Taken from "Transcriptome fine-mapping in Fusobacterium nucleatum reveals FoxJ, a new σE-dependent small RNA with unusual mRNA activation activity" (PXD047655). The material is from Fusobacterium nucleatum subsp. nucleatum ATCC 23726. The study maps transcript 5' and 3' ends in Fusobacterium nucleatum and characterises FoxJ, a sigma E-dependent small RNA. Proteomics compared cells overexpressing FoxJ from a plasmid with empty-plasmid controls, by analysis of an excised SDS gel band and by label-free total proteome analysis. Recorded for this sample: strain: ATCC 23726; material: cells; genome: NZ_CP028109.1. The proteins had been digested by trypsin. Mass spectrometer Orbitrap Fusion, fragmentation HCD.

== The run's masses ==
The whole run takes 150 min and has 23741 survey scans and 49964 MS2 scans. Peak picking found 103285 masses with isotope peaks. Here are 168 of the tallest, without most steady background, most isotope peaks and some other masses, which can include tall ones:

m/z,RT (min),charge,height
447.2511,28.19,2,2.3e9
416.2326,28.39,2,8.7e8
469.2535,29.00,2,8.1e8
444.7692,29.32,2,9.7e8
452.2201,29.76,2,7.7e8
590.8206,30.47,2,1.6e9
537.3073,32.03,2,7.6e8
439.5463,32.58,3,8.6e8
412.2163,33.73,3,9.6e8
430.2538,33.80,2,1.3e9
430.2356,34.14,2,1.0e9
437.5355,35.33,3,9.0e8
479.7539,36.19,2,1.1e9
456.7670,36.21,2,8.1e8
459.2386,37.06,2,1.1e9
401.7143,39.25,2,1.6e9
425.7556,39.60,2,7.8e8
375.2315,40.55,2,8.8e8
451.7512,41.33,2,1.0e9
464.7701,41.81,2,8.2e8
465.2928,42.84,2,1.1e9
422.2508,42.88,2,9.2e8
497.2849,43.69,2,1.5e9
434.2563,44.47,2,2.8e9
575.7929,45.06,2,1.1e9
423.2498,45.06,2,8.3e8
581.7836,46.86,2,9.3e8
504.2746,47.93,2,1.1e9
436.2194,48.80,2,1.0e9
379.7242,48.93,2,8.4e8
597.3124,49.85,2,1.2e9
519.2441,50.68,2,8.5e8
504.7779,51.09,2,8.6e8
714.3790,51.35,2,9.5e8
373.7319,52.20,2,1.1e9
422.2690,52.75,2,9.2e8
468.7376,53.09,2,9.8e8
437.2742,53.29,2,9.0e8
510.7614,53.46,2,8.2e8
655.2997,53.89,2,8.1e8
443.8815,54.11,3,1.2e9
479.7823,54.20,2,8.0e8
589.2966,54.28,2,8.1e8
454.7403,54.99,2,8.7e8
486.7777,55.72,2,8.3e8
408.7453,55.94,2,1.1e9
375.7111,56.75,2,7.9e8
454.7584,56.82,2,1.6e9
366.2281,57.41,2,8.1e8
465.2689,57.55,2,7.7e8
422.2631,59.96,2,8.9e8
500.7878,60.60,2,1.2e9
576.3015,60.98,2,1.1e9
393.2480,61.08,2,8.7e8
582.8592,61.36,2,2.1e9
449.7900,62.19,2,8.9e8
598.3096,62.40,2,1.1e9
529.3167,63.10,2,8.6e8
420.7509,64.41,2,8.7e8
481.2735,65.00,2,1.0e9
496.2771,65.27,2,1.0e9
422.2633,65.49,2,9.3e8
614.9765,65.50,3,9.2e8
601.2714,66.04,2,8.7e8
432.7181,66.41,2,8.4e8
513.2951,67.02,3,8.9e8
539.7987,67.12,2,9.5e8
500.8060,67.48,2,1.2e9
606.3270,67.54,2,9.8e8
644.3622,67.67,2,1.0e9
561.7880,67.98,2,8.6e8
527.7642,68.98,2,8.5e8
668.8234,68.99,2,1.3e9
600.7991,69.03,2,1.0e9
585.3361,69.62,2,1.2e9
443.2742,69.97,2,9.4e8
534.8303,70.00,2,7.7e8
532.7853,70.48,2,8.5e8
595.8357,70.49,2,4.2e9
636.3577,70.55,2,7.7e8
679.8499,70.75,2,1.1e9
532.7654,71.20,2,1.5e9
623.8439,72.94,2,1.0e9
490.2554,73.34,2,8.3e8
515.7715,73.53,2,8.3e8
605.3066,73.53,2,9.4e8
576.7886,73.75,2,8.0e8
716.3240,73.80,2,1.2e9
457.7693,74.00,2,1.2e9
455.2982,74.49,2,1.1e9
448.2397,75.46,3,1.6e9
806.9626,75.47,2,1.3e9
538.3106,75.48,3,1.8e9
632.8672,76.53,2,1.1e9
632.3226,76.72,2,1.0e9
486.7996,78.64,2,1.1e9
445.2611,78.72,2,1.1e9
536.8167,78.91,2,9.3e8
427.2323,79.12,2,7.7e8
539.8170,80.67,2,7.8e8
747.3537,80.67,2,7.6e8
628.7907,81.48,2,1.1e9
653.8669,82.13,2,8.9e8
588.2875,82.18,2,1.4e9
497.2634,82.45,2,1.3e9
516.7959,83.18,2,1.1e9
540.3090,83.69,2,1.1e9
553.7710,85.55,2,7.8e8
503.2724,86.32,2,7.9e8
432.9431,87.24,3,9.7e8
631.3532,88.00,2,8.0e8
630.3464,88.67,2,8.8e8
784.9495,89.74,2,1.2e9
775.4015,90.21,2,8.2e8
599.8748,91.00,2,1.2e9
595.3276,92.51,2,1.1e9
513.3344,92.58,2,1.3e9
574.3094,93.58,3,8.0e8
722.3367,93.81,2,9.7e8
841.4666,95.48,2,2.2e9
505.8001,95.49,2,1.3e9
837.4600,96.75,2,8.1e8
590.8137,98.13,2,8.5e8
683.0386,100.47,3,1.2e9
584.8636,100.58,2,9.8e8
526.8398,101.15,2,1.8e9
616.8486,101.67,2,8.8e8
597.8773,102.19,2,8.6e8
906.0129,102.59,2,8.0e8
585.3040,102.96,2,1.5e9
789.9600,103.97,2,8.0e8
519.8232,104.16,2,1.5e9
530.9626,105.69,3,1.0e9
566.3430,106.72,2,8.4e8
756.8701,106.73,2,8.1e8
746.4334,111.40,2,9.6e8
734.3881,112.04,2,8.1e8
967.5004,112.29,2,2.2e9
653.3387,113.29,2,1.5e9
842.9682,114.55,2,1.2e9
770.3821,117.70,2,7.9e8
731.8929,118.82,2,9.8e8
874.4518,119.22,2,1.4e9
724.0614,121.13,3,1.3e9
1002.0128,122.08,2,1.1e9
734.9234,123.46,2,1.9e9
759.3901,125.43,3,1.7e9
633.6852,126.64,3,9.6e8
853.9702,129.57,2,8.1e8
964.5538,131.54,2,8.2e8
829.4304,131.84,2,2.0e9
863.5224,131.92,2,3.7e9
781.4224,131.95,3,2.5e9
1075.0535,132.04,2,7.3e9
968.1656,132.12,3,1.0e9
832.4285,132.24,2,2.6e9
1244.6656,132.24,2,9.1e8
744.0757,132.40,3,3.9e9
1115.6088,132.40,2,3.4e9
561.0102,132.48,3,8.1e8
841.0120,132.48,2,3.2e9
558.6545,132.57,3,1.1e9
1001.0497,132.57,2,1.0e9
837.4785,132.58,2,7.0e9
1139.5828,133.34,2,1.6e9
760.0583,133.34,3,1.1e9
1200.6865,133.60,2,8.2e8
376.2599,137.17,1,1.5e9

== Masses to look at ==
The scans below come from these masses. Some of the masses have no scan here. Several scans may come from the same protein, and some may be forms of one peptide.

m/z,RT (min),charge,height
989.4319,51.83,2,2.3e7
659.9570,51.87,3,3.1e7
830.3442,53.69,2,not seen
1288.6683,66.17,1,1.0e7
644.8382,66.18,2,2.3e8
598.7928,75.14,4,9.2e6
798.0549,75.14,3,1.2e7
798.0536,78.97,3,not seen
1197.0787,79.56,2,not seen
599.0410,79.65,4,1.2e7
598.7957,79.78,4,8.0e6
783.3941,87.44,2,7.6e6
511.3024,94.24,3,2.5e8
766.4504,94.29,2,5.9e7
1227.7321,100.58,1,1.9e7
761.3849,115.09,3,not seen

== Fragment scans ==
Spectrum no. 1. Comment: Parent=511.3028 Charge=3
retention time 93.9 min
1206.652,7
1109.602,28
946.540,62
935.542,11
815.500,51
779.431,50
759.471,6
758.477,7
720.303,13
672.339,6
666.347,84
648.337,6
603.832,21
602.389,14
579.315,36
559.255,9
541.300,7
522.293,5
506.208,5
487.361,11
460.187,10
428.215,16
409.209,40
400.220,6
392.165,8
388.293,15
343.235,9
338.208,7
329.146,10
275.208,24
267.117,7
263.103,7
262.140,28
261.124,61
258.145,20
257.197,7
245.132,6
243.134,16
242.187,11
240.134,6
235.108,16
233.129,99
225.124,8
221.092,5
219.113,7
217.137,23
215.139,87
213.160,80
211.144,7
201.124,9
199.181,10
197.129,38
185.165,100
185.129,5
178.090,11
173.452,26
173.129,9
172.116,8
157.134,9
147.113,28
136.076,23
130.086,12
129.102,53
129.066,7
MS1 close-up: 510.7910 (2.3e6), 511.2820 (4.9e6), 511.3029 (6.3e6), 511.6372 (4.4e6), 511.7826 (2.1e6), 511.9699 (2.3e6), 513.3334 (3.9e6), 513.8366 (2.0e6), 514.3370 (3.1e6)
What it could be:
#1 VLIPYMGGVDVIKK, 99%
Source protein: Serine--tRNA ligase (serS, Q8RH11)
Fragment ions:
1206.652,7 <y11>
1109.602,28 <y10>
946.540,62 <y9>
935.542,11 <n/a>
815.500,51 <y8>
779.431,50 <n/a>
759.471,6 <n/a>
758.477,7 <y7>
720.303,13 <n/a>
672.339,6 <n/a>
666.347,84 <n/a>
648.337,6 <n/a>
603.832,21 <y11²⁺>
602.389,14 <y5>
579.315,36 <n/a>
559.255,9 <n/a>
541.300,7 <n/a>
522.293,5 <n/a>
506.208,5 <internal PYMGG>
487.361,11 <y4>
460.187,10 <n/a>
428.215,16 <n/a>
409.209,40 <n/a>
400.220,6 <n/a>
392.165,8 <internal PYM>
388.293,15 <y3>
343.235,9 <n/a>
338.208,7 <n/a>
329.146,10 <internal GGVD>
275.208,24 <y2>
267.117,7 <n/a>
263.103,7 <n/a>
262.140,28 <n/a>
261.124,61 <n/a>
258.145,20 <n/a>
257.197,7 <y2-H2O>
245.132,6 <n/a>
243.134,16 <n/a>
242.187,11 <n/a>
240.134,6 <n/a>
235.108,16 <n/a>
233.129,99 <n/a>
225.124,8 <n/a>
221.092,5 <n/a>
219.113,7 <n/a>
217.137,23 <n/a>
215.139,87 <n/a>
213.160,80 <b2>
211.144,7 <n/a>
201.124,9 <n/a>
199.181,10 <n/a>
197.129,38 <n/a>
185.165,100 <a2>
185.129,5 <n/a>
178.090,11 <n/a>
173.452,26 <n/a>
173.129,9 <n/a>
172.116,8 <n/a>
157.134,9 <n/a>
147.113,28 <y1>
136.076,23 <immonium Y>
130.086,12 <y1-NH3>
129.102,53 <y1-H2O>
129.066,7 <n/a>

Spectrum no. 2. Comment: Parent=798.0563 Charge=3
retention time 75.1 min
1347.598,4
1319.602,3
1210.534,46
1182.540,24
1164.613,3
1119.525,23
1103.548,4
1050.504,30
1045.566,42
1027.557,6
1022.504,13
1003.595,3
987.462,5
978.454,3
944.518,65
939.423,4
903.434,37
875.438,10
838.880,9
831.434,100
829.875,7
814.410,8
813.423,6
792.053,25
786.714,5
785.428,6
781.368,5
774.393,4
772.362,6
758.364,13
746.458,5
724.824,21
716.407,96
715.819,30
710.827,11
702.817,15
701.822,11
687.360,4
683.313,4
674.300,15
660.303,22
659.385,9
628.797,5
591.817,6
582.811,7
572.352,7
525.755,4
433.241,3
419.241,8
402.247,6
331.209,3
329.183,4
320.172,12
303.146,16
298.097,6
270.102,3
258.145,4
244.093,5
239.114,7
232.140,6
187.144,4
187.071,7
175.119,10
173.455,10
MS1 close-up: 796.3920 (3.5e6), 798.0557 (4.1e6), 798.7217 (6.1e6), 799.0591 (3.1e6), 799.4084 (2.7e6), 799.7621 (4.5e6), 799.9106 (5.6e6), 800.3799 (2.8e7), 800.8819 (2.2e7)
What it could be:
#1 YRVPNGSEFC(+57.02)HTLN(+0.98)GSGLAVGR, 99%
Source protein: Serine--tRNA ligase (serS, Q8RH11)
Fragment ions:
1347.598,4 <b11>
1319.602,3 <a11>
1210.534,46 <b10>
1182.540,24 <a10>
1164.613,3 <y12-H2O>
1119.525,23 <n/a>
1103.548,4 <n/a>
1050.504,30 <b9>
1045.566,42 <y11>
1027.557,6 <y11-H2O>
1022.504,13 <a9>
1003.595,3 <n/a>
987.462,5 <y19²⁺>
978.454,3 <y19-H2O²⁺>
944.518,65 <y10>
939.423,4 <b17²⁺>
903.434,37 <b8>
875.438,10 <a8>
838.880,9 <b14²⁺>
831.434,100 <y9>
829.875,7 <b14-H2O²⁺>
814.410,8 <y9-NH3>
813.423,6 <y9-H2O>
792.053,25 <parent-H2O³⁺>
786.714,5 <n/a>
785.428,6 <n/a>
781.368,5 <b13²⁺>
774.393,4 <b7>
772.362,6 <b13-H2O²⁺>
758.364,13 <n/a>
746.458,5 <n/a>
724.824,21 <b12²⁺>
716.407,96 <y8>
715.819,30 <b12-H2O²⁺>
710.827,11 <n/a>
702.817,15 <n/a>
701.822,11 <n/a>
687.360,4 <b6>
683.313,4 <n/a>
674.300,15 <b11²⁺>
660.303,22 <n/a>
659.385,9 <y7>
628.797,5 <n/a>
591.817,6 <y12²⁺>
582.811,7 <y12-H2O²⁺>
572.352,7 <y6>
525.755,4 <b9²⁺>
433.241,3 <n/a>
419.241,8 <b3>
402.247,6 <y4>
331.209,3 <y3>
329.183,4 <internal SGLA>
320.172,12 <b2>
303.146,16 <b2-NH3>
298.097,6 <internal C(+57.02)H>
270.102,3 <internal C(+57.02)H-CO>
258.145,4 <internal SGL>
244.093,5 <n/a>
239.114,7 <internal HT>
232.140,6 <y2>
187.144,4 <n/a>
187.071,7 <n/a>
175.119,10 <y1>
173.455,10 <n/a>

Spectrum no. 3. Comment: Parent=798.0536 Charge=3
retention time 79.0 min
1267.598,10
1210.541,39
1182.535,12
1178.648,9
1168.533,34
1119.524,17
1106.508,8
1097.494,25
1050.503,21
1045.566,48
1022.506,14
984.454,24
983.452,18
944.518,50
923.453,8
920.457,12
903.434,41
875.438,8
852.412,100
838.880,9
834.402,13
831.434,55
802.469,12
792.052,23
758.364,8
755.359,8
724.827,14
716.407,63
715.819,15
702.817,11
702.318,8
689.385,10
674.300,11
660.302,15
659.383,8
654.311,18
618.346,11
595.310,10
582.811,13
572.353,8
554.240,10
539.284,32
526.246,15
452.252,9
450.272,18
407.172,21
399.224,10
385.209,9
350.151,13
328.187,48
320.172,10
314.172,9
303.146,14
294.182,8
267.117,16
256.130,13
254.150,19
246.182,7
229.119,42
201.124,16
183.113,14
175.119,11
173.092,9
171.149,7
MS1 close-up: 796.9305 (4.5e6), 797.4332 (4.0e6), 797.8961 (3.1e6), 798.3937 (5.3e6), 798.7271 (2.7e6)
Same precursor as scan 2, but 4 min later. Recurring here: scan 2's b14²⁺, y1, y6, y7, y8, y9, y10 and y11.
What it could be:
#1 YRVPNGSEFC(+57.02)HTLN(+0.98)GSGLAVGR, 99%
Source protein: Serine--tRNA ligase (serS, Q8RH11)
Fragment ions:
1267.598,10 <n/a>
1210.541,39 <b10>
1182.535,12 <a10>
1178.648,9 <n/a>
1168.533,34 <n/a>
1119.524,17 <n/a>
1106.508,8 <n/a>
1097.494,25 <n/a>
1050.503,21 <b9>
1045.566,48 <y11>
1022.506,14 <a9>
984.454,24 <n/a>
983.452,18 <n/a>
944.518,50 <y10>
923.453,8 <n/a>
920.457,12 <n/a>
903.434,41 <b8>
875.438,8 <a8>
852.412,100 <n/a>
838.880,9 <b14²⁺>
834.402,13 <n/a>
831.434,55 <y9>
802.469,12 <n/a>
792.052,23 <parent-H2O³⁺>
758.364,8 <n/a>
755.359,8 <n/a>
724.827,14 <b12²⁺>
716.407,63 <y8>
715.819,15 <b12-H2O²⁺>
702.817,11 <n/a>
702.318,8 <n/a>
689.385,10 <n/a>
674.300,11 <b11²⁺>
660.302,15 <n/a>
659.383,8 <y7>
654.311,18 <n/a>
618.346,11 <n/a>
595.310,10 <n/a>
582.811,13 <y12-H2O²⁺>
572.353,8 <y6>
554.240,10 <n/a>
539.284,32 <n/a>
526.246,15 <n/a>
452.252,9 <n/a>
450.272,18 <n/a>
407.172,21 <n/a>
399.224,10 <n/a>
385.209,9 <n/a>
350.151,13 <n/a>
328.187,48 <n/a>
320.172,10 <b2>
314.172,9 <n/a>
303.146,14 <b2-NH3>
294.182,8 <n/a>
267.117,16 <n/a>
256.130,13 <n/a>
254.150,19 <n/a>
246.182,7 <n/a>
229.119,42 <n/a>
201.124,16 <n/a>
183.113,14 <n/a>
175.119,11 <y1>
173.092,9 <n/a>
171.149,7 <n/a>

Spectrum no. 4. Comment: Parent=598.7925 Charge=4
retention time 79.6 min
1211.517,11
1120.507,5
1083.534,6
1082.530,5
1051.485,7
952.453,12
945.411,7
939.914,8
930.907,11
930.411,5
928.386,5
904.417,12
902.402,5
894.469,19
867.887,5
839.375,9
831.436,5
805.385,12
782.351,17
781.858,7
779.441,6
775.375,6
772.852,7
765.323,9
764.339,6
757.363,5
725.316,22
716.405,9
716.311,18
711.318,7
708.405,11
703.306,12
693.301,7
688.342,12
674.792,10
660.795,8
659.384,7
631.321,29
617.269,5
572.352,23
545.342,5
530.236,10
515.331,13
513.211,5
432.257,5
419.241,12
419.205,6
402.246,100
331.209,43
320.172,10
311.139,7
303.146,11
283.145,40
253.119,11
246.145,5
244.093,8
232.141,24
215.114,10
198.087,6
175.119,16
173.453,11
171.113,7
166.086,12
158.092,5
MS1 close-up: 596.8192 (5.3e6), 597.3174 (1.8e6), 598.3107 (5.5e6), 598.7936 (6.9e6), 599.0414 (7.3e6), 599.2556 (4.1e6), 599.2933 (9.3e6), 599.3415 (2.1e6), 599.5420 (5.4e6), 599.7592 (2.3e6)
The same neutral mass as scan 3, in a different charge state. A modification may sit on another residue here, which would move the fragments between the two sites. The peaks in common include that scan's b2, y1, y6, y7 and y8.
What it could be:
#1 YRVPN(+0.98)GSEFC(+57.02)HTLNGSGLAVGR, 98%
Source protein: Serine--tRNA ligase (serS, Q8RH11)
Fragment ions:
1211.517,11 <b10>
1120.507,5 <n/a>
1083.534,6 <n/a>
1082.530,5 <n/a>
1051.485,7 <b9>
952.453,12 <n/a>
945.411,7 <n/a>
939.914,8 <n/a>
930.907,11 <b17-NH3²⁺>
930.411,5 <b17-H2O²⁺>
928.386,5 <n/a>
904.417,12 <b8>
902.402,5 <n/a>
894.469,19 <n/a>
867.887,5 <n/a>
839.375,9 <n/a>
831.436,5 <n/a>
805.385,12 <n/a>
782.351,17 <n/a>
781.858,7 <b13²⁺>
779.441,6 <n/a>
775.375,6 <b7>
772.852,7 <b13-H2O²⁺>
765.323,9 <n/a>
764.339,6 <n/a>
757.363,5 <b7-H2O>
725.316,22 <b12²⁺>
716.405,9 <y8>
716.311,18 <b12-H2O²⁺>
711.318,7 <n/a>
708.405,11 <n/a>
703.306,12 <n/a>
693.301,7 <n/a>
688.342,12 <b6>
674.792,10 <b11²⁺>
660.795,8 <n/a>
659.384,7 <y7>
631.321,29 <b5>
617.269,5 <n/a>
572.352,23 <y6>
545.342,5 <n/a>
530.236,10 <n/a>
515.331,13 <y5>
513.211,5 <n/a>
432.257,5 <n/a>
419.241,12 <b3>
419.205,6 <n/a>
402.246,100 <y4>
331.209,43 <y3>
320.172,10 <b2>
311.139,7 <n/a>
303.146,11 <b2-NH3>
283.145,40 <n/a>
253.119,11 <n/a>
246.145,5 <n/a>
244.093,8 <n/a>
232.141,24 <y2>
215.114,10 <y2-NH3>
198.087,6 <n/a>
175.119,16 <y1>
173.453,11 <n/a>
171.113,7 <internal GL>
166.086,12 <n/a>
158.092,5 <y1-NH3>

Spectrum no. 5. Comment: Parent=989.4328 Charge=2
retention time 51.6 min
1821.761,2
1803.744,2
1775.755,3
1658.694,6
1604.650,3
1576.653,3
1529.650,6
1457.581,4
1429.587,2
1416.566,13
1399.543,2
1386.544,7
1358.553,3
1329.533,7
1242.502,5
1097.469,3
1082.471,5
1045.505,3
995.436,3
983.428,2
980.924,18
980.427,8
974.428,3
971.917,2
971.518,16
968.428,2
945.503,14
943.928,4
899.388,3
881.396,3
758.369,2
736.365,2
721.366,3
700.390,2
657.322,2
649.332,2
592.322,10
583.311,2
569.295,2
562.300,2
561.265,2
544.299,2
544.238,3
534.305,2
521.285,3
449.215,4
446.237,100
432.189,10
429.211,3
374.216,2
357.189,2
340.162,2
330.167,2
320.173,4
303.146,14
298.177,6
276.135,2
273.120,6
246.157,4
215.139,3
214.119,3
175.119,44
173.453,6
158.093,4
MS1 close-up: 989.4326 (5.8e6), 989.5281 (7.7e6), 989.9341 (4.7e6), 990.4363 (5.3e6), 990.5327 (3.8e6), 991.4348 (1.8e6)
What it could be:
#1 YREISSC(+57.02)SNC(+57.02)EAFQAR, 99%
Source protein: Serine--tRNA ligase (serS, Q8RH11)
Fragment ions:
1821.761,2 <n/a>
1803.744,2 <b15>
1775.755,3 <a15>
1658.694,6 <y14>
1604.650,3 <b13>
1576.653,3 <a13>
1529.650,6 <y13>
1457.581,4 <b12>
1429.587,2 <a12>
1416.566,13 <y12>
1399.543,2 <y12-NH3>
1386.544,7 <b11>
1358.553,3 <a11>
1329.533,7 <y11>
1242.502,5 <y10>
1097.469,3 <b9>
1082.471,5 <y9>
1045.505,3 <n/a>
995.436,3 <y8>
983.428,2 <b8>
980.924,18 <parent-NH3²⁺>
980.427,8 <parent-H2O²⁺>
974.428,3 <n/a>
971.917,2 <n/a>
971.518,16 <n/a>
968.428,2 <n/a>
945.503,14 <n/a>
943.928,4 <n/a>
899.388,3 <y15-NH3²⁺>
881.396,3 <y7>
758.369,2 <n/a>
736.365,2 <b6>
721.366,3 <y6>
700.390,2 <n/a>
657.322,2 <n/a>
649.332,2 <b5>
592.322,10 <y5>
583.311,2 <n/a>
569.295,2 <n/a>
562.300,2 <b4>
561.265,2 <n/a>
544.299,2 <n/a>
544.238,3 <n/a>
534.305,2 <a4>
521.285,3 <y4>
449.215,4 <b3>
446.237,100 <n/a>
432.189,10 <b3-NH3>
429.211,3 <n/a>
374.216,2 <y3>
357.189,2 <y3-NH3>
340.162,2 <n/a>
330.167,2 <internal EIS>
320.173,4 <b2>
303.146,14 <b2-NH3>
298.177,6 <n/a>
276.135,2 <internal FQ>
273.120,6 <n/a>
246.157,4 <y2>
215.139,3 <n/a>
214.119,3 <n/a>
175.119,44 <y1>
173.453,6 <n/a>
158.093,4 <y1-NH3>

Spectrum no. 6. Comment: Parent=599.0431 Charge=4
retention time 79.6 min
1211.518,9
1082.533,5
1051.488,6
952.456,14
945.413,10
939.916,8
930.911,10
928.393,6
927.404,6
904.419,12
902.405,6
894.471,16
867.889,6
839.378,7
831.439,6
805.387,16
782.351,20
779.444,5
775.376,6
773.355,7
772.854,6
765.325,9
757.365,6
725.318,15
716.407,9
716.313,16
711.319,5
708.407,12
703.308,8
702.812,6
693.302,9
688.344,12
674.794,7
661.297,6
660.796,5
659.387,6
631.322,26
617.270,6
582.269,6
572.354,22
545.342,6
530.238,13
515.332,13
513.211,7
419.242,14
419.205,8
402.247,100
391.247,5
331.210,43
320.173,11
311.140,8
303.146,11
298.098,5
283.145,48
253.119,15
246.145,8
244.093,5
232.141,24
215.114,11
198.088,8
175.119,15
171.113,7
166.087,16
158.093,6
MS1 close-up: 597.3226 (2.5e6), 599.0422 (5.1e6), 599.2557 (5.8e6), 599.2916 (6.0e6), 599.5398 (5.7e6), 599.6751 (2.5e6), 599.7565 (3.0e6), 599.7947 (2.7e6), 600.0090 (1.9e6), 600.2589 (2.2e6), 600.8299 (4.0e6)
What it could be:
#1 YRVPN(+0.98)GSEFC(+57.02)HTLNGSGLAVGR via the M+1 peak, 90%
Source protein: Serine--tRNA ligase (serS, Q8RH11)
Fragment ions:
1211.518,9 <b10>
1082.533,5 <n/a>
1051.488,6 <b9>
952.456,14 <n/a>
945.413,10 <n/a>
939.916,8 <n/a>
930.911,10 <b17-NH3²⁺>
928.393,6 <n/a>
927.404,6 <n/a>
904.419,12 <b8>
902.405,6 <n/a>
894.471,16 <n/a>
867.889,6 <n/a>
839.378,7 <n/a>
831.439,6 <n/a>
805.387,16 <n/a>
782.351,20 <n/a>
779.444,5 <n/a>
775.376,6 <b7>
773.355,7 <b13-H2O²⁺ isotope>
772.854,6 <b13-H2O²⁺>
765.325,9 <n/a>
757.365,6 <b7-H2O>
725.318,15 <b12²⁺>
716.407,9 <y8>
716.313,16 <b12-H2O²⁺>
711.319,5 <n/a>
708.407,12 <n/a>
703.308,8 <n/a>
702.812,6 <n/a>
693.302,9 <n/a>
688.344,12 <b6>
674.794,7 <b11²⁺>
661.297,6 <n/a>
660.796,5 <n/a>
659.387,6 <y7>
631.322,26 <b5>
617.270,6 <n/a>
582.269,6 <n/a>
572.354,22 <y6>
545.342,6 <n/a>
530.238,13 <n/a>
515.332,13 <y5>
513.211,7 <n/a>
419.242,14 <b3>
419.205,8 <n/a>
402.247,100 <y4>
391.247,5 <a3>
331.210,43 <y3>
320.173,11 <b2>
311.140,8 <n/a>
303.146,11 <b2-NH3>
298.098,5 <internal C(+57.02)H>
283.145,48 <n/a>
253.119,15 <n/a>
246.145,8 <n/a>
244.093,5 <n/a>
232.141,24 <y2>
215.114,11 <y2-NH3>
198.088,8 <n/a>
175.119,15 <y1>
171.113,7 <internal GL>
166.087,16 <n/a>
158.093,6 <y1-NH3>

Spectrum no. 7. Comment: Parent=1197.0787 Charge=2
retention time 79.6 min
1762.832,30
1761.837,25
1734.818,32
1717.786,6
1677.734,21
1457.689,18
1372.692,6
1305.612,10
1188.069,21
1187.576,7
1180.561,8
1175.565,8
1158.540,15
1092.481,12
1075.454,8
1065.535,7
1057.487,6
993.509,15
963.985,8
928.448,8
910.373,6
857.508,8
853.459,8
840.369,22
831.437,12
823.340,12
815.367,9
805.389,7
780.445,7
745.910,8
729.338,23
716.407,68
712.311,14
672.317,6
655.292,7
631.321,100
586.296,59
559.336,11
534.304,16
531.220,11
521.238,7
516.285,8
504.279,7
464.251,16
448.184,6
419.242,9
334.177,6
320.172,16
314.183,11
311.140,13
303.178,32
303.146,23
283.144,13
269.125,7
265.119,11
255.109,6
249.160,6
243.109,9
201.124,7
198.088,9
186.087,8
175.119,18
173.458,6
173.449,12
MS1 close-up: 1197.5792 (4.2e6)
What it could be:
#1 YRVPN(+0.98)GSEFC(+57.02)HTLNGSGLAVGR via the M+1 peak, 50%
#2 YRVPNGSEFC(+57.02)HTLN(+0.98)GSGLAVGR via the M+1 peak, 25%
Source protein: Serine--tRNA ligase (serS, Q8RH11), if the peptide is right
Fragment ions (first sequence):
1762.832,30 <y17 isotope>
1761.837,25 <y17>
1734.818,32 <n/a>
1717.786,6 <n/a>
1677.734,21 <n/a>
1457.689,18 <n/a>
1372.692,6 <n/a>
1305.612,10 <n/a>
1188.069,21 <parent-NH3²⁺>
1187.576,7 <parent-H2O²⁺>
1180.561,8 <n/a>
1175.565,8 <n/a>
1158.540,15 <n/a>
1092.481,12 <n/a>
1075.454,8 <n/a>
1065.535,7 <n/a>
1057.487,6 <n/a>
993.509,15 <n/a>
963.985,8 <n/a>
928.448,8 <n/a>
910.373,6 <n/a>
857.508,8 <n/a>
853.459,8 <n/a>
840.369,22 <n/a>
831.437,12 <n/a>
823.340,12 <n/a>
815.367,9 <n/a>
805.389,7 <n/a>
780.445,7 <n/a>
745.910,8 <n/a>
729.338,23 <n/a>
716.407,68 <y8>
712.311,14 <n/a>
672.317,6 <n/a>
655.292,7 <n/a>
631.321,100 <b5>
586.296,59 <n/a>
559.336,11 <n/a>
534.304,16 <n/a>
531.220,11 <n/a>
521.238,7 <n/a>
516.285,8 <n/a>
504.279,7 <n/a>
464.251,16 <n/a>
448.184,6 <n/a>
419.242,9 <b3>
334.177,6 <n/a>
320.172,16 <b2>
314.183,11 <y3-NH3>
311.140,13 <n/a>
303.178,32 <n/a>
303.146,23 <b2-NH3>
283.144,13 <n/a>
269.125,7 <n/a>
265.119,11 <n/a>
255.109,6 <n/a>
249.160,6 <n/a>
243.109,9 <n/a>
201.124,7 <n/a>
198.088,9 <n/a>
186.087,8 <n/a>
175.119,18 <y1>
173.458,6 <n/a>
173.449,12 <n/a>

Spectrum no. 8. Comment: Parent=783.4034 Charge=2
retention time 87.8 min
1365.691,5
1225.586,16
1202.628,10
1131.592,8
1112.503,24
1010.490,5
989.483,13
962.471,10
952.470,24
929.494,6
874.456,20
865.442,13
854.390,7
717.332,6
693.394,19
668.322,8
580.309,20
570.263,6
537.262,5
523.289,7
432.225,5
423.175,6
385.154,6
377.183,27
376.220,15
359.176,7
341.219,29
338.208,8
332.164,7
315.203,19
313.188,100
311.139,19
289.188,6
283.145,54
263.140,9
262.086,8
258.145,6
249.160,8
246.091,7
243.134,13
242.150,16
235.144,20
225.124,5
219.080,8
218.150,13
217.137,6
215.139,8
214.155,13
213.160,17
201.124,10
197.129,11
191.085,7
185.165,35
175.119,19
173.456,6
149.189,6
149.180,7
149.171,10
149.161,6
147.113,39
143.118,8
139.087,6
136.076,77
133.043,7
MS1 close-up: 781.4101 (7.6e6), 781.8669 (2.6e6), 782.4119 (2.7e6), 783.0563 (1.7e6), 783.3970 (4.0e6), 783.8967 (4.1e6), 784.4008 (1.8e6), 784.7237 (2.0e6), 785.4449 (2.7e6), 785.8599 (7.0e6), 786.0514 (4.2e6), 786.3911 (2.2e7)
What it could be:
#1 VIQLC(+57.02)SGDLGFSAAK, 99%
Source protein: Serine--tRNA ligase (serS, Q8RH11)
Fragment ions:
1365.691,5 <n/a>
1225.586,16 <y12>
1202.628,10 <n/a>
1131.592,8 <n/a>
1112.503,24 <y11>
1010.490,5 <n/a>
989.483,13 <n/a>
962.471,10 <n/a>
952.470,24 <y10>
929.494,6 <n/a>
874.456,20 <n/a>
865.442,13 <y9>
854.390,7 <n/a>
717.332,6 <n/a>
693.394,19 <y7>
668.322,8 <y13-H2O²⁺>
580.309,20 <y6>
570.263,6 <n/a>
537.262,5 <n/a>
523.289,7 <y5>
432.225,5 <n/a>
423.175,6 <n/a>
385.154,6 <n/a>
377.183,27 <internal FSAA>
376.220,15 <y4>
359.176,7 <n/a>
341.219,29 <b3>
338.208,8 <n/a>
332.164,7 <n/a>
315.203,19 <n/a>
313.188,100 <n/a>
311.139,19 <n/a>
289.188,6 <y3>
283.145,54 <n/a>
263.140,9 <n/a>
262.086,8 <n/a>
258.145,6 <n/a>
249.160,8 <n/a>
246.091,7 <n/a>
243.134,13 <n/a>
242.150,16 <n/a>
235.144,20 <n/a>
225.124,5 <n/a>
219.080,8 <n/a>
218.150,13 <y2>
217.137,6 <n/a>
215.139,8 <n/a>
214.155,13 <n/a>
213.160,17 <b2>
201.124,10 <y2-NH3>
197.129,11 <n/a>
191.085,7 <n/a>
185.165,35 <a2>
175.119,19 <n/a>
173.456,6 <n/a>
149.189,6 <n/a>
149.180,7 <n/a>
149.171,10 <n/a>
149.161,6 <n/a>
147.113,39 <y1>
143.118,8 <n/a>
139.087,6 <n/a>
136.076,77 <n/a>
133.043,7 <immonium C(cam)>

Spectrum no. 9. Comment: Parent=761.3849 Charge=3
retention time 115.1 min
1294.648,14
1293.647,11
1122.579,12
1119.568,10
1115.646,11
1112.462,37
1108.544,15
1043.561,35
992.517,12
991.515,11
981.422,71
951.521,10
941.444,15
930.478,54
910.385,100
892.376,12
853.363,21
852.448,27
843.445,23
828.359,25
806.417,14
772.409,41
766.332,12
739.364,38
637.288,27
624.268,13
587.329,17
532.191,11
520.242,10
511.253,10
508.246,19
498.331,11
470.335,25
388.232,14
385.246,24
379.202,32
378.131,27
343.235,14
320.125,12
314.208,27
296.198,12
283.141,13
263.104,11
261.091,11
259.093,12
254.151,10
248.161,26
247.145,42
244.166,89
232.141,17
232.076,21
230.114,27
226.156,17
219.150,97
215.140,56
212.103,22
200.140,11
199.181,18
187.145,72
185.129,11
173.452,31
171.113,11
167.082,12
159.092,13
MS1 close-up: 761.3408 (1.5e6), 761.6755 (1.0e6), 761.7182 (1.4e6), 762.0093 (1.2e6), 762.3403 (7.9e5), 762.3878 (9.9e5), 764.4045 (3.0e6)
What it could be:
#1 TLVAIMENYQQEDGSFLVPK, 90%
Source protein: Serine--tRNA ligase (serS, Q8RH11)
Fragment ions:
1294.648,14 <n/a>
1293.647,11 <n/a>
1122.579,12 <n/a>
1119.568,10 <y10>
1115.646,11 <n/a>
1112.462,37 <n/a>
1108.544,15 <n/a>
1043.561,35 <n/a>
992.517,12 <y9 isotope>
991.515,11 <y9>
981.422,71 <n/a>
951.521,10 <n/a>
941.444,15 <n/a>
930.478,54 <n/a>
910.385,100 <n/a>
892.376,12 <n/a>
853.363,21 <n/a>
852.448,27 <n/a>
843.445,23 <n/a>
828.359,25 <n/a>
806.417,14 <n/a>
772.409,41 <n/a>
766.332,12 <n/a>
739.364,38 <n/a>
637.288,27 <n/a>
624.268,13 <n/a>
587.329,17 <n/a>
532.191,11 <n/a>
520.242,10 <n/a>
511.253,10 <n/a>
508.246,19 <n/a>
498.331,11 <b5>
470.335,25 <a5>
388.232,14 <n/a>
385.246,24 <b4>
379.202,32 <n/a>
378.131,27 <n/a>
343.235,14 <y3>
320.125,12 <n/a>
314.208,27 <b3>
296.198,12 <b3-H2O>
283.141,13 <n/a>
263.104,11 <n/a>
261.091,11 <n/a>
259.093,12 <n/a>
254.151,10 <n/a>
248.161,26 <n/a>
247.145,42 <n/a>
244.166,89 <y2>
232.141,17 <n/a>
232.076,21 <n/a>
230.114,27 <n/a>
226.156,17 <y2-H2O>
219.150,97 <n/a>
215.140,56 <b2>
212.103,22 <n/a>
200.140,11 <n/a>
199.181,18 <n/a>
187.145,72 <a2>
185.129,11 <n/a>
173.452,31 <n/a>
171.113,11 <n/a>
167.082,12 <n/a>
159.092,13 <n/a>
Another precursor seems to contribute: FVFDDFGLTQMAGSEEEMTK, 3+, precursor 761.34. Ions: 247.15 b2 | 248.16 y2 | 379.20 y3 | 508.25 y4 | 624.27 b5 | 637.29 y5 | 766.33 y6 | 828.36 b7 | 853.36 y7 | 910.39 y8 | 941.44 b8 | 981.42 y9 | 1112.46 y10

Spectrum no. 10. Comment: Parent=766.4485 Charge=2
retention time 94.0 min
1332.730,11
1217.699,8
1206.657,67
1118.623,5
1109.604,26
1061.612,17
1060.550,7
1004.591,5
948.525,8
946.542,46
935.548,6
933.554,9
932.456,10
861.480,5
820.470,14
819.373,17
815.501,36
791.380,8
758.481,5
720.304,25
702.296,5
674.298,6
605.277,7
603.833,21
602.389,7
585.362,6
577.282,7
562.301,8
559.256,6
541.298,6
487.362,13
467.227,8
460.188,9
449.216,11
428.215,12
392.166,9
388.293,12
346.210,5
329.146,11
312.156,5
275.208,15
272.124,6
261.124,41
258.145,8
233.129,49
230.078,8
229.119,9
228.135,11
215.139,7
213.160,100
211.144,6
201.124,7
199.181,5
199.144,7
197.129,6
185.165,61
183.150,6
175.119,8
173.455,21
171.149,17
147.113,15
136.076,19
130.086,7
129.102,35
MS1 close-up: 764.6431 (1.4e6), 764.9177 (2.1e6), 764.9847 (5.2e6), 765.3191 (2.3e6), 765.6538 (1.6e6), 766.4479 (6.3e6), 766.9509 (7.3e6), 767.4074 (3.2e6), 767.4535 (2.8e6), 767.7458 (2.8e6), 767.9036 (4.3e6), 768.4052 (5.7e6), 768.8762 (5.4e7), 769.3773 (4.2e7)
The same neutral mass as scan 1, at another charge and at about the same time. The peaks in common include scan 1's y4, y5, y7, y8, y9, y10, y11 and y11²⁺.
What it could be:
#1 VLIPYMGGVDVIKK, 99%
Source protein: Serine--tRNA ligase (serS, Q8RH11)
Fragment ions:
1332.730,11 <n/a>
1217.699,8 <n/a>
1206.657,67 <y11>
1118.623,5 <n/a>
1109.604,26 <y10>
1061.612,17 <n/a>
1060.550,7 <n/a>
1004.591,5 <n/a>
948.525,8 <n/a>
946.542,46 <y9>
935.548,6 <n/a>
933.554,9 <n/a>
932.456,10 <n/a>
861.480,5 <n/a>
820.470,14 <n/a>
819.373,17 <n/a>
815.501,36 <y8>
791.380,8 <n/a>
758.481,5 <y7>
720.304,25 <n/a>
702.296,5 <n/a>
674.298,6 <n/a>
605.277,7 <internal PYMGGV>
603.833,21 <y11²⁺>
602.389,7 <y5>
585.362,6 <y5-NH3>
577.282,7 <n/a>
562.301,8 <n/a>
559.256,6 <n/a>
541.298,6 <n/a>
487.362,13 <y4>
467.227,8 <n/a>
460.188,9 <n/a>
449.216,11 <n/a>
428.215,12 <n/a>
392.166,9 <internal PYM>
388.293,12 <y3>
346.210,5 <n/a>
329.146,11 <internal GGVD>
312.156,5 <n/a>
275.208,15 <y2>
272.124,6 <internal GVD>
261.124,41 <internal PY>
258.145,8 <n/a>
233.129,49 <internal PY-CO>
230.078,8 <n/a>
229.119,9 <n/a>
228.135,11 <n/a>
215.139,7 <n/a>
213.160,100 <b2>
211.144,6 <internal IP>
201.124,7 <n/a>
199.181,5 <n/a>
199.144,7 <n/a>
197.129,6 <n/a>
185.165,61 <a2>
183.150,6 <internal IP-CO>
175.119,8 <n/a>
173.455,21 <n/a>
171.149,17 <n/a>
147.113,15 <y1>
136.076,19 <immonium Y>
130.086,7 <y1-NH3>
129.102,35 <y1-H2O>

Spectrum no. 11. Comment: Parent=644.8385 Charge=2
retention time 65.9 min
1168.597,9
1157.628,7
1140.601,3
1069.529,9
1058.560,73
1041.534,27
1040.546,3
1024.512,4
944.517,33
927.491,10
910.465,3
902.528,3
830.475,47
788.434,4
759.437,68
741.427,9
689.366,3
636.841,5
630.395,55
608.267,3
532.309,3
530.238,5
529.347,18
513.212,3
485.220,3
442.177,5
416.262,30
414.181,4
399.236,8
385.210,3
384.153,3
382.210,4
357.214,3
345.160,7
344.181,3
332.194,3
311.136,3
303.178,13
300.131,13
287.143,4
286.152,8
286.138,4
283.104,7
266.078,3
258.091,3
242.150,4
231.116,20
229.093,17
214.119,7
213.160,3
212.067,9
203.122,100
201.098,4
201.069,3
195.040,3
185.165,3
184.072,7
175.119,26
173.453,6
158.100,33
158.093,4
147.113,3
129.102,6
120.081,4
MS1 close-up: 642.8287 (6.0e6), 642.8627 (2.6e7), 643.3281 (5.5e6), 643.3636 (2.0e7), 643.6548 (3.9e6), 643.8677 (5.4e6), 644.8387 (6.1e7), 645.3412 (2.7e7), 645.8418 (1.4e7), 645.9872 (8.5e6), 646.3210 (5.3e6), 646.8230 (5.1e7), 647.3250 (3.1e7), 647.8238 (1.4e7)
What it could be:
#1 MVNNAETILQR, 99%
Source protein: Serine--tRNA ligase (serS, Q8RH11)
Fragment ions:
1168.597,9 <n/a>
1157.628,7 <y10>
1140.601,3 <y10-NH3>
1069.529,9 <n/a>
1058.560,73 <y9>
1041.534,27 <y9-NH3>
1040.546,3 <y9-H2O>
1024.512,4 <n/a>
944.517,33 <y8>
927.491,10 <y8-NH3>
910.465,3 <n/a>
902.528,3 <n/a>
830.475,47 <y7>
788.434,4 <n/a>
759.437,68 <y6>
741.427,9 <y6-H2O>
689.366,3 <n/a>
636.841,5 <n/a>
630.395,55 <y5>
608.267,3 <n/a>
532.309,3 <n/a>
530.238,5 <b5>
529.347,18 <y4>
513.212,3 <b5-NH3>
485.220,3 <n/a>
442.177,5 <b4-NH3>
416.262,30 <y3>
414.181,4 <n/a>
399.236,8 <y3-NH3>
385.210,3 <n/a>
384.153,3 <n/a>
382.210,4 <n/a>
357.214,3 <n/a>
345.160,7 <b3>
344.181,3 <internal ETI>
332.194,3 <n/a>
311.136,3 <n/a>
303.178,13 <y2>
300.131,13 <internal NNA>
287.143,4 <n/a>
286.152,8 <y2-NH3>
286.138,4 <n/a>
283.104,7 <n/a>
266.078,3 <n/a>
258.091,3 <n/a>
242.150,4 <internal LQ>
231.116,20 <b2>
229.093,17 <internal NN>
214.119,7 <internal VN>
213.160,3 <n/a>
212.067,9 <n/a>
203.122,100 <a2>
201.098,4 <internal NN-CO>
201.069,3 <n/a>
195.040,3 <n/a>
185.165,3 <n/a>
184.072,7 <n/a>
175.119,26 <y1>
173.453,6 <n/a>
158.100,33 <n/a>
158.093,4 <y1-NH3>
147.113,3 <n/a>
129.102,6 <n/a>
120.081,4 <n/a>

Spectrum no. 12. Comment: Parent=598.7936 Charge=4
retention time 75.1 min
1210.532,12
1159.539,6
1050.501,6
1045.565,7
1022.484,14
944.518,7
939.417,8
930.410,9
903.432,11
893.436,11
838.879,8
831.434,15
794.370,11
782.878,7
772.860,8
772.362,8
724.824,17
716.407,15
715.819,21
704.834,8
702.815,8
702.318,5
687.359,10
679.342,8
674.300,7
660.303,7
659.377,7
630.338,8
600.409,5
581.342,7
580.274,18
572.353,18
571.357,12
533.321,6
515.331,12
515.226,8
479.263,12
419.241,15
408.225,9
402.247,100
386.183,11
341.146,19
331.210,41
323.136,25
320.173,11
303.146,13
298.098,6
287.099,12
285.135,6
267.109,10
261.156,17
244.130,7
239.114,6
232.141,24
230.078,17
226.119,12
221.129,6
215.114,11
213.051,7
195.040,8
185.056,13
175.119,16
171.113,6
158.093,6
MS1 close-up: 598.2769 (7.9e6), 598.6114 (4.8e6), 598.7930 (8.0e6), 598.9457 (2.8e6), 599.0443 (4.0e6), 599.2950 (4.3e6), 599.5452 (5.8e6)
The same neutral mass as scan 2, at another charge and at about the same time. Recurring here: scan 2's y2, y3, y4, y6, y8, y9, y10 and y11.
What it could be:
#1 YRVPNGSEFC(+57.02)HTLN(+0.98)GSGLAVGR, 99%
Source protein: Serine--tRNA ligase (serS, Q8RH11)
Fragment ions:
1210.532,12 <b10>
1159.539,6 <n/a>
1050.501,6 <b9>
1045.565,7 <y11>
1022.484,14 <n/a>
944.518,7 <y10>
939.417,8 <b17²⁺>
930.410,9 <b17-H2O²⁺>
903.432,11 <b8>
893.436,11 <n/a>
838.879,8 <b14²⁺>
831.434,15 <y9>
794.370,11 <n/a>
782.878,7 <n/a>
772.860,8 <b13-NH3²⁺>
772.362,8 <b13-H2O²⁺>
724.824,17 <b12²⁺>
716.407,15 <y8>
715.819,21 <b12-H2O²⁺>
704.834,8 <n/a>
702.815,8 <n/a>
702.318,5 <n/a>
687.359,10 <b6>
679.342,8 <n/a>
674.300,7 <b11²⁺>
660.303,7 <n/a>
659.377,7 <n/a>
630.338,8 <b5>
600.409,5 <n/a>
581.342,7 <n/a>
580.274,18 <n/a>
572.353,18 <y6>
571.357,12 <n/a>
533.321,6 <n/a>
515.331,12 <y5>
515.226,8 <n/a>
479.263,12 <n/a>
419.241,15 <b3>
408.225,9 <n/a>
402.247,100 <y4>
386.183,11 <n/a>
341.146,19 <n/a>
331.210,41 <y3>
323.136,25 <n/a>
320.173,11 <b2>
303.146,13 <b2-NH3>
298.098,6 <internal C(+57.02)H>
287.099,12 <n/a>
285.135,6 <n/a>
267.109,10 <n/a>
261.156,17 <n/a>
244.130,7 <n/a>
239.114,6 <internal HT>
232.141,24 <y2>
230.078,17 <n/a>
226.119,12 <n/a>
221.129,6 <n/a>
215.114,11 <y2-NH3>
213.051,7 <n/a>
195.040,8 <n/a>
185.056,13 <n/a>
175.119,16 <y1>
171.113,6 <internal GL>
158.093,6 <y1-NH3>

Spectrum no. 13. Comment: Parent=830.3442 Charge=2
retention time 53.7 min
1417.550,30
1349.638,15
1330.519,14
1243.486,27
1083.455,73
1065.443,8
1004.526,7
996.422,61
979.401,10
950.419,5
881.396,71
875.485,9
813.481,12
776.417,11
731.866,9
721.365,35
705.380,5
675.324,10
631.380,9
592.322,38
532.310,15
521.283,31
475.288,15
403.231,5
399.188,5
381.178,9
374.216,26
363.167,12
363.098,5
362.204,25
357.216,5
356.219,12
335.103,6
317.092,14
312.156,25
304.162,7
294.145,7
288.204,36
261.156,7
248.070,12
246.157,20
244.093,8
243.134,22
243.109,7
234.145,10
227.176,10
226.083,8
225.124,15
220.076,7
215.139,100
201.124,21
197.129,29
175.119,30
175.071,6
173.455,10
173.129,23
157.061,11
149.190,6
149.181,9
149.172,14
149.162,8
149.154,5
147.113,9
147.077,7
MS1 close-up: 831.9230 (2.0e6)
Compared with scan 5, the neutral mass is about 318.18 Da lighter. Shared peaks include scan 5's y1, y2, y3, y4, y5, y6 and y7.
What it could be:
#1 EISSC(+57.02)SN(+0.98)C(+57.02)EAFQAR, 99%
Source protein: Serine--tRNA ligase (serS, Q8RH11)
Fragment ions:
1417.550,30 <y12>
1349.638,15 <n/a>
1330.519,14 <y11>
1243.486,27 <y10>
1083.455,73 <y9>
1065.443,8 <y9-H2O>
1004.526,7 <n/a>
996.422,61 <y8>
979.401,10 <y8-NH3>
950.419,5 <n/a>
881.396,71 <y7>
875.485,9 <n/a>
813.481,12 <n/a>
776.417,11 <n/a>
731.866,9 <n/a>
721.365,35 <y6>
705.380,5 <n/a>
675.324,10 <n/a>
631.380,9 <n/a>
592.322,38 <y5>
532.310,15 <n/a>
521.283,31 <y4>
475.288,15 <n/a>
403.231,5 <n/a>
399.188,5 <b4-H2O>
381.178,9 <n/a>
374.216,26 <y3>
363.167,12 <n/a>
363.098,5 <internal C(+57.02)SN(+0.98)>
362.204,25 <n/a>
357.216,5 <n/a>
356.219,12 <n/a>
335.103,6 <internal SSC(+57.02)>
317.092,14 <internal SSC(+57.02)-H2O>
312.156,25 <b3-H2O>
304.162,7 <n/a>
294.145,7 <n/a>
288.204,36 <n/a>
261.156,7 <n/a>
248.070,12 <internal SC(+57.02)>
246.157,20 <y2>
244.093,8 <n/a>
243.134,22 <b2>
243.109,7 <n/a>
234.145,10 <n/a>
227.176,10 <n/a>
226.083,8 <n/a>
225.124,15 <b2-H2O>
220.076,7 <internal SC(+57.02)-CO>
215.139,100 <a2>
201.124,21 <internal IS>
197.129,29 <n/a>
175.119,30 <y1>
175.071,6 <internal SS>
173.455,10 <n/a>
173.129,23 <internal IS-CO>
157.061,11 <internal SS-H2O>
149.190,6 <n/a>
149.181,9 <n/a>
149.172,14 <n/a>
149.162,8 <n/a>
149.154,5 <n/a>
147.113,9 <n/a>
147.077,7 <internal SS-CO>

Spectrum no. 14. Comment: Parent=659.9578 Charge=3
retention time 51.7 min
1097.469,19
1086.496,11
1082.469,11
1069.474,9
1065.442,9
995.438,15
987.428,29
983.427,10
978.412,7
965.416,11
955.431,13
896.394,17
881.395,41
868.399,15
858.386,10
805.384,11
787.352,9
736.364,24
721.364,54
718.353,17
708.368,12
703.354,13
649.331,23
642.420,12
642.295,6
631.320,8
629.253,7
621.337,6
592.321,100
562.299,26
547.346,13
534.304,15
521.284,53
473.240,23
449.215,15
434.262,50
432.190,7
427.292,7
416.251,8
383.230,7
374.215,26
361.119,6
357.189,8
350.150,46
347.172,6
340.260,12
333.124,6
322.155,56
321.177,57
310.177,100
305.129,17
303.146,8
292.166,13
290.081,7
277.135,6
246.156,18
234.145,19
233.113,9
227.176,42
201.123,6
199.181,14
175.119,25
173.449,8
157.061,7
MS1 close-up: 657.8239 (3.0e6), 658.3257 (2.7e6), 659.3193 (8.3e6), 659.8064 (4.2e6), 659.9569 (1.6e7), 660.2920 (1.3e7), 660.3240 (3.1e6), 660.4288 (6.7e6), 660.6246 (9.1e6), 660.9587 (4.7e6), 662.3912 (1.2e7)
The same neutral mass as scan 5, in a different charge state and at about the same time. Shared peaks include that scan's y2, y3, y4, y5, y6, y7, y8 and y9.
What it could be:
#1 YREISSC(+57.02)SNC(+57.02)EAFQAR, 99%
Source protein: Serine--tRNA ligase (serS, Q8RH11)
Fragment ions:
1097.469,19 <b9>
1086.496,11 <n/a>
1082.469,11 <y9>
1069.474,9 <a9>
1065.442,9 <y9-NH3>
995.438,15 <y8>
987.428,29 <n/a>
983.427,10 <b8>
978.412,7 <y8-NH3>
965.416,11 <b8-H2O>
955.431,13 <a8>
896.394,17 <b7>
881.395,41 <y7>
868.399,15 <a7>
858.386,10 <n/a>
805.384,11 <n/a>
787.352,9 <n/a>
736.364,24 <b6>
721.364,54 <y6>
718.353,17 <b6-H2O>
708.368,12 <a6>
703.354,13 <y6-H2O>
649.331,23 <b5>
642.420,12 <n/a>
642.295,6 <n/a>
631.320,8 <b5-H2O>
629.253,7 <b10²⁺>
621.337,6 <a5>
592.321,100 <y5>
562.299,26 <b4>
547.346,13 <n/a>
534.304,15 <a4>
521.284,53 <y4>
473.240,23 <n/a>
449.215,15 <b3>
434.262,50 <n/a>
432.190,7 <b3-NH3>
427.292,7 <n/a>
416.251,8 <n/a>
383.230,7 <n/a>
374.215,26 <y3>
361.119,6 <internal C(+57.02)EA>
357.189,8 <y3-NH3>
350.150,46 <n/a>
347.172,6 <internal AFQ>
340.260,12 <n/a>
333.124,6 <n/a>
322.155,56 <n/a>
321.177,57 <n/a>
310.177,100 <n/a>
305.129,17 <n/a>
303.146,8 <b2-NH3>
292.166,13 <n/a>
290.081,7 <internal C(+57.02)E>
277.135,6 <n/a>
246.156,18 <y2>
234.145,19 <n/a>
233.113,9 <n/a>
227.176,42 <n/a>
201.123,6 <internal IS>
199.181,14 <n/a>
175.119,25 <y1>
173.449,8 <n/a>
157.061,7 <n/a>
Another precursor seems to contribute: KDEDVAEAEVVD, 2+, precursor 659.80. Ions: 233.11 y2 | 787.35 b7 | 858.39 b8 | 987.43 b9 | 1086.50 b10

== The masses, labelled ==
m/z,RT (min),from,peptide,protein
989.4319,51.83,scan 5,YREISSC(+57.02)SNC(+57.02)EAFQAR,serS
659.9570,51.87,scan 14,YREISSC(+57.02)SNC(+57.02)EAFQAR,serS
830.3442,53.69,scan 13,EISSC(+57.02)SN(+0.98)C(+57.02)EAFQAR,serS
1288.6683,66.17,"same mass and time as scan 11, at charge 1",MVNNAETILQR,serS
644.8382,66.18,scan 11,MVNNAETILQR,serS
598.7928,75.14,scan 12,YRVPNGSEFC(+57.02)HTLN(+0.98)GSGLAVGR,serS
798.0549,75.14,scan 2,YRVPNGSEFC(+57.02)HTLN(+0.98)GSGLAVGR,serS
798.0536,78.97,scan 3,YRVPNGSEFC(+57.02)HTLN(+0.98)GSGLAVGR,serS
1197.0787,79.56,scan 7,YRVPN(+0.98)GSEFC(+57.02)HTLNGSGLAVGR via the M+1 peak (uncertain),"serS, if the peptide is right"
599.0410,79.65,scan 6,YRVPN(+0.98)GSEFC(+57.02)HTLNGSGLAVGR via the M+1 peak,serS
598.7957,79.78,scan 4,YRVPN(+0.98)GSEFC(+57.02)HTLNGSGLAVGR,serS
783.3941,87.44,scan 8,VIQLC(+57.02)SGDLGFSAAK,serS
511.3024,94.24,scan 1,VLIPYMGGVDVIKK,serS
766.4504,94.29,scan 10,VLIPYMGGVDVIKK,serS
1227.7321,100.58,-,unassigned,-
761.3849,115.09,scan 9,TLVAIMENYQQEDGSFLVPK,serS

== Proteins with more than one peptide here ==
- Scans 1, 2, 3, 4, 5, 6, 8, 9, 10, 11, 12, 13 and 14: 7 peptides of Serine--tRNA ligase (serS, Q8RH11). These scans cover residues 300-310, 317-331, 345-360 and 366-421 of its 421 residues. Scan 7 may belong here too.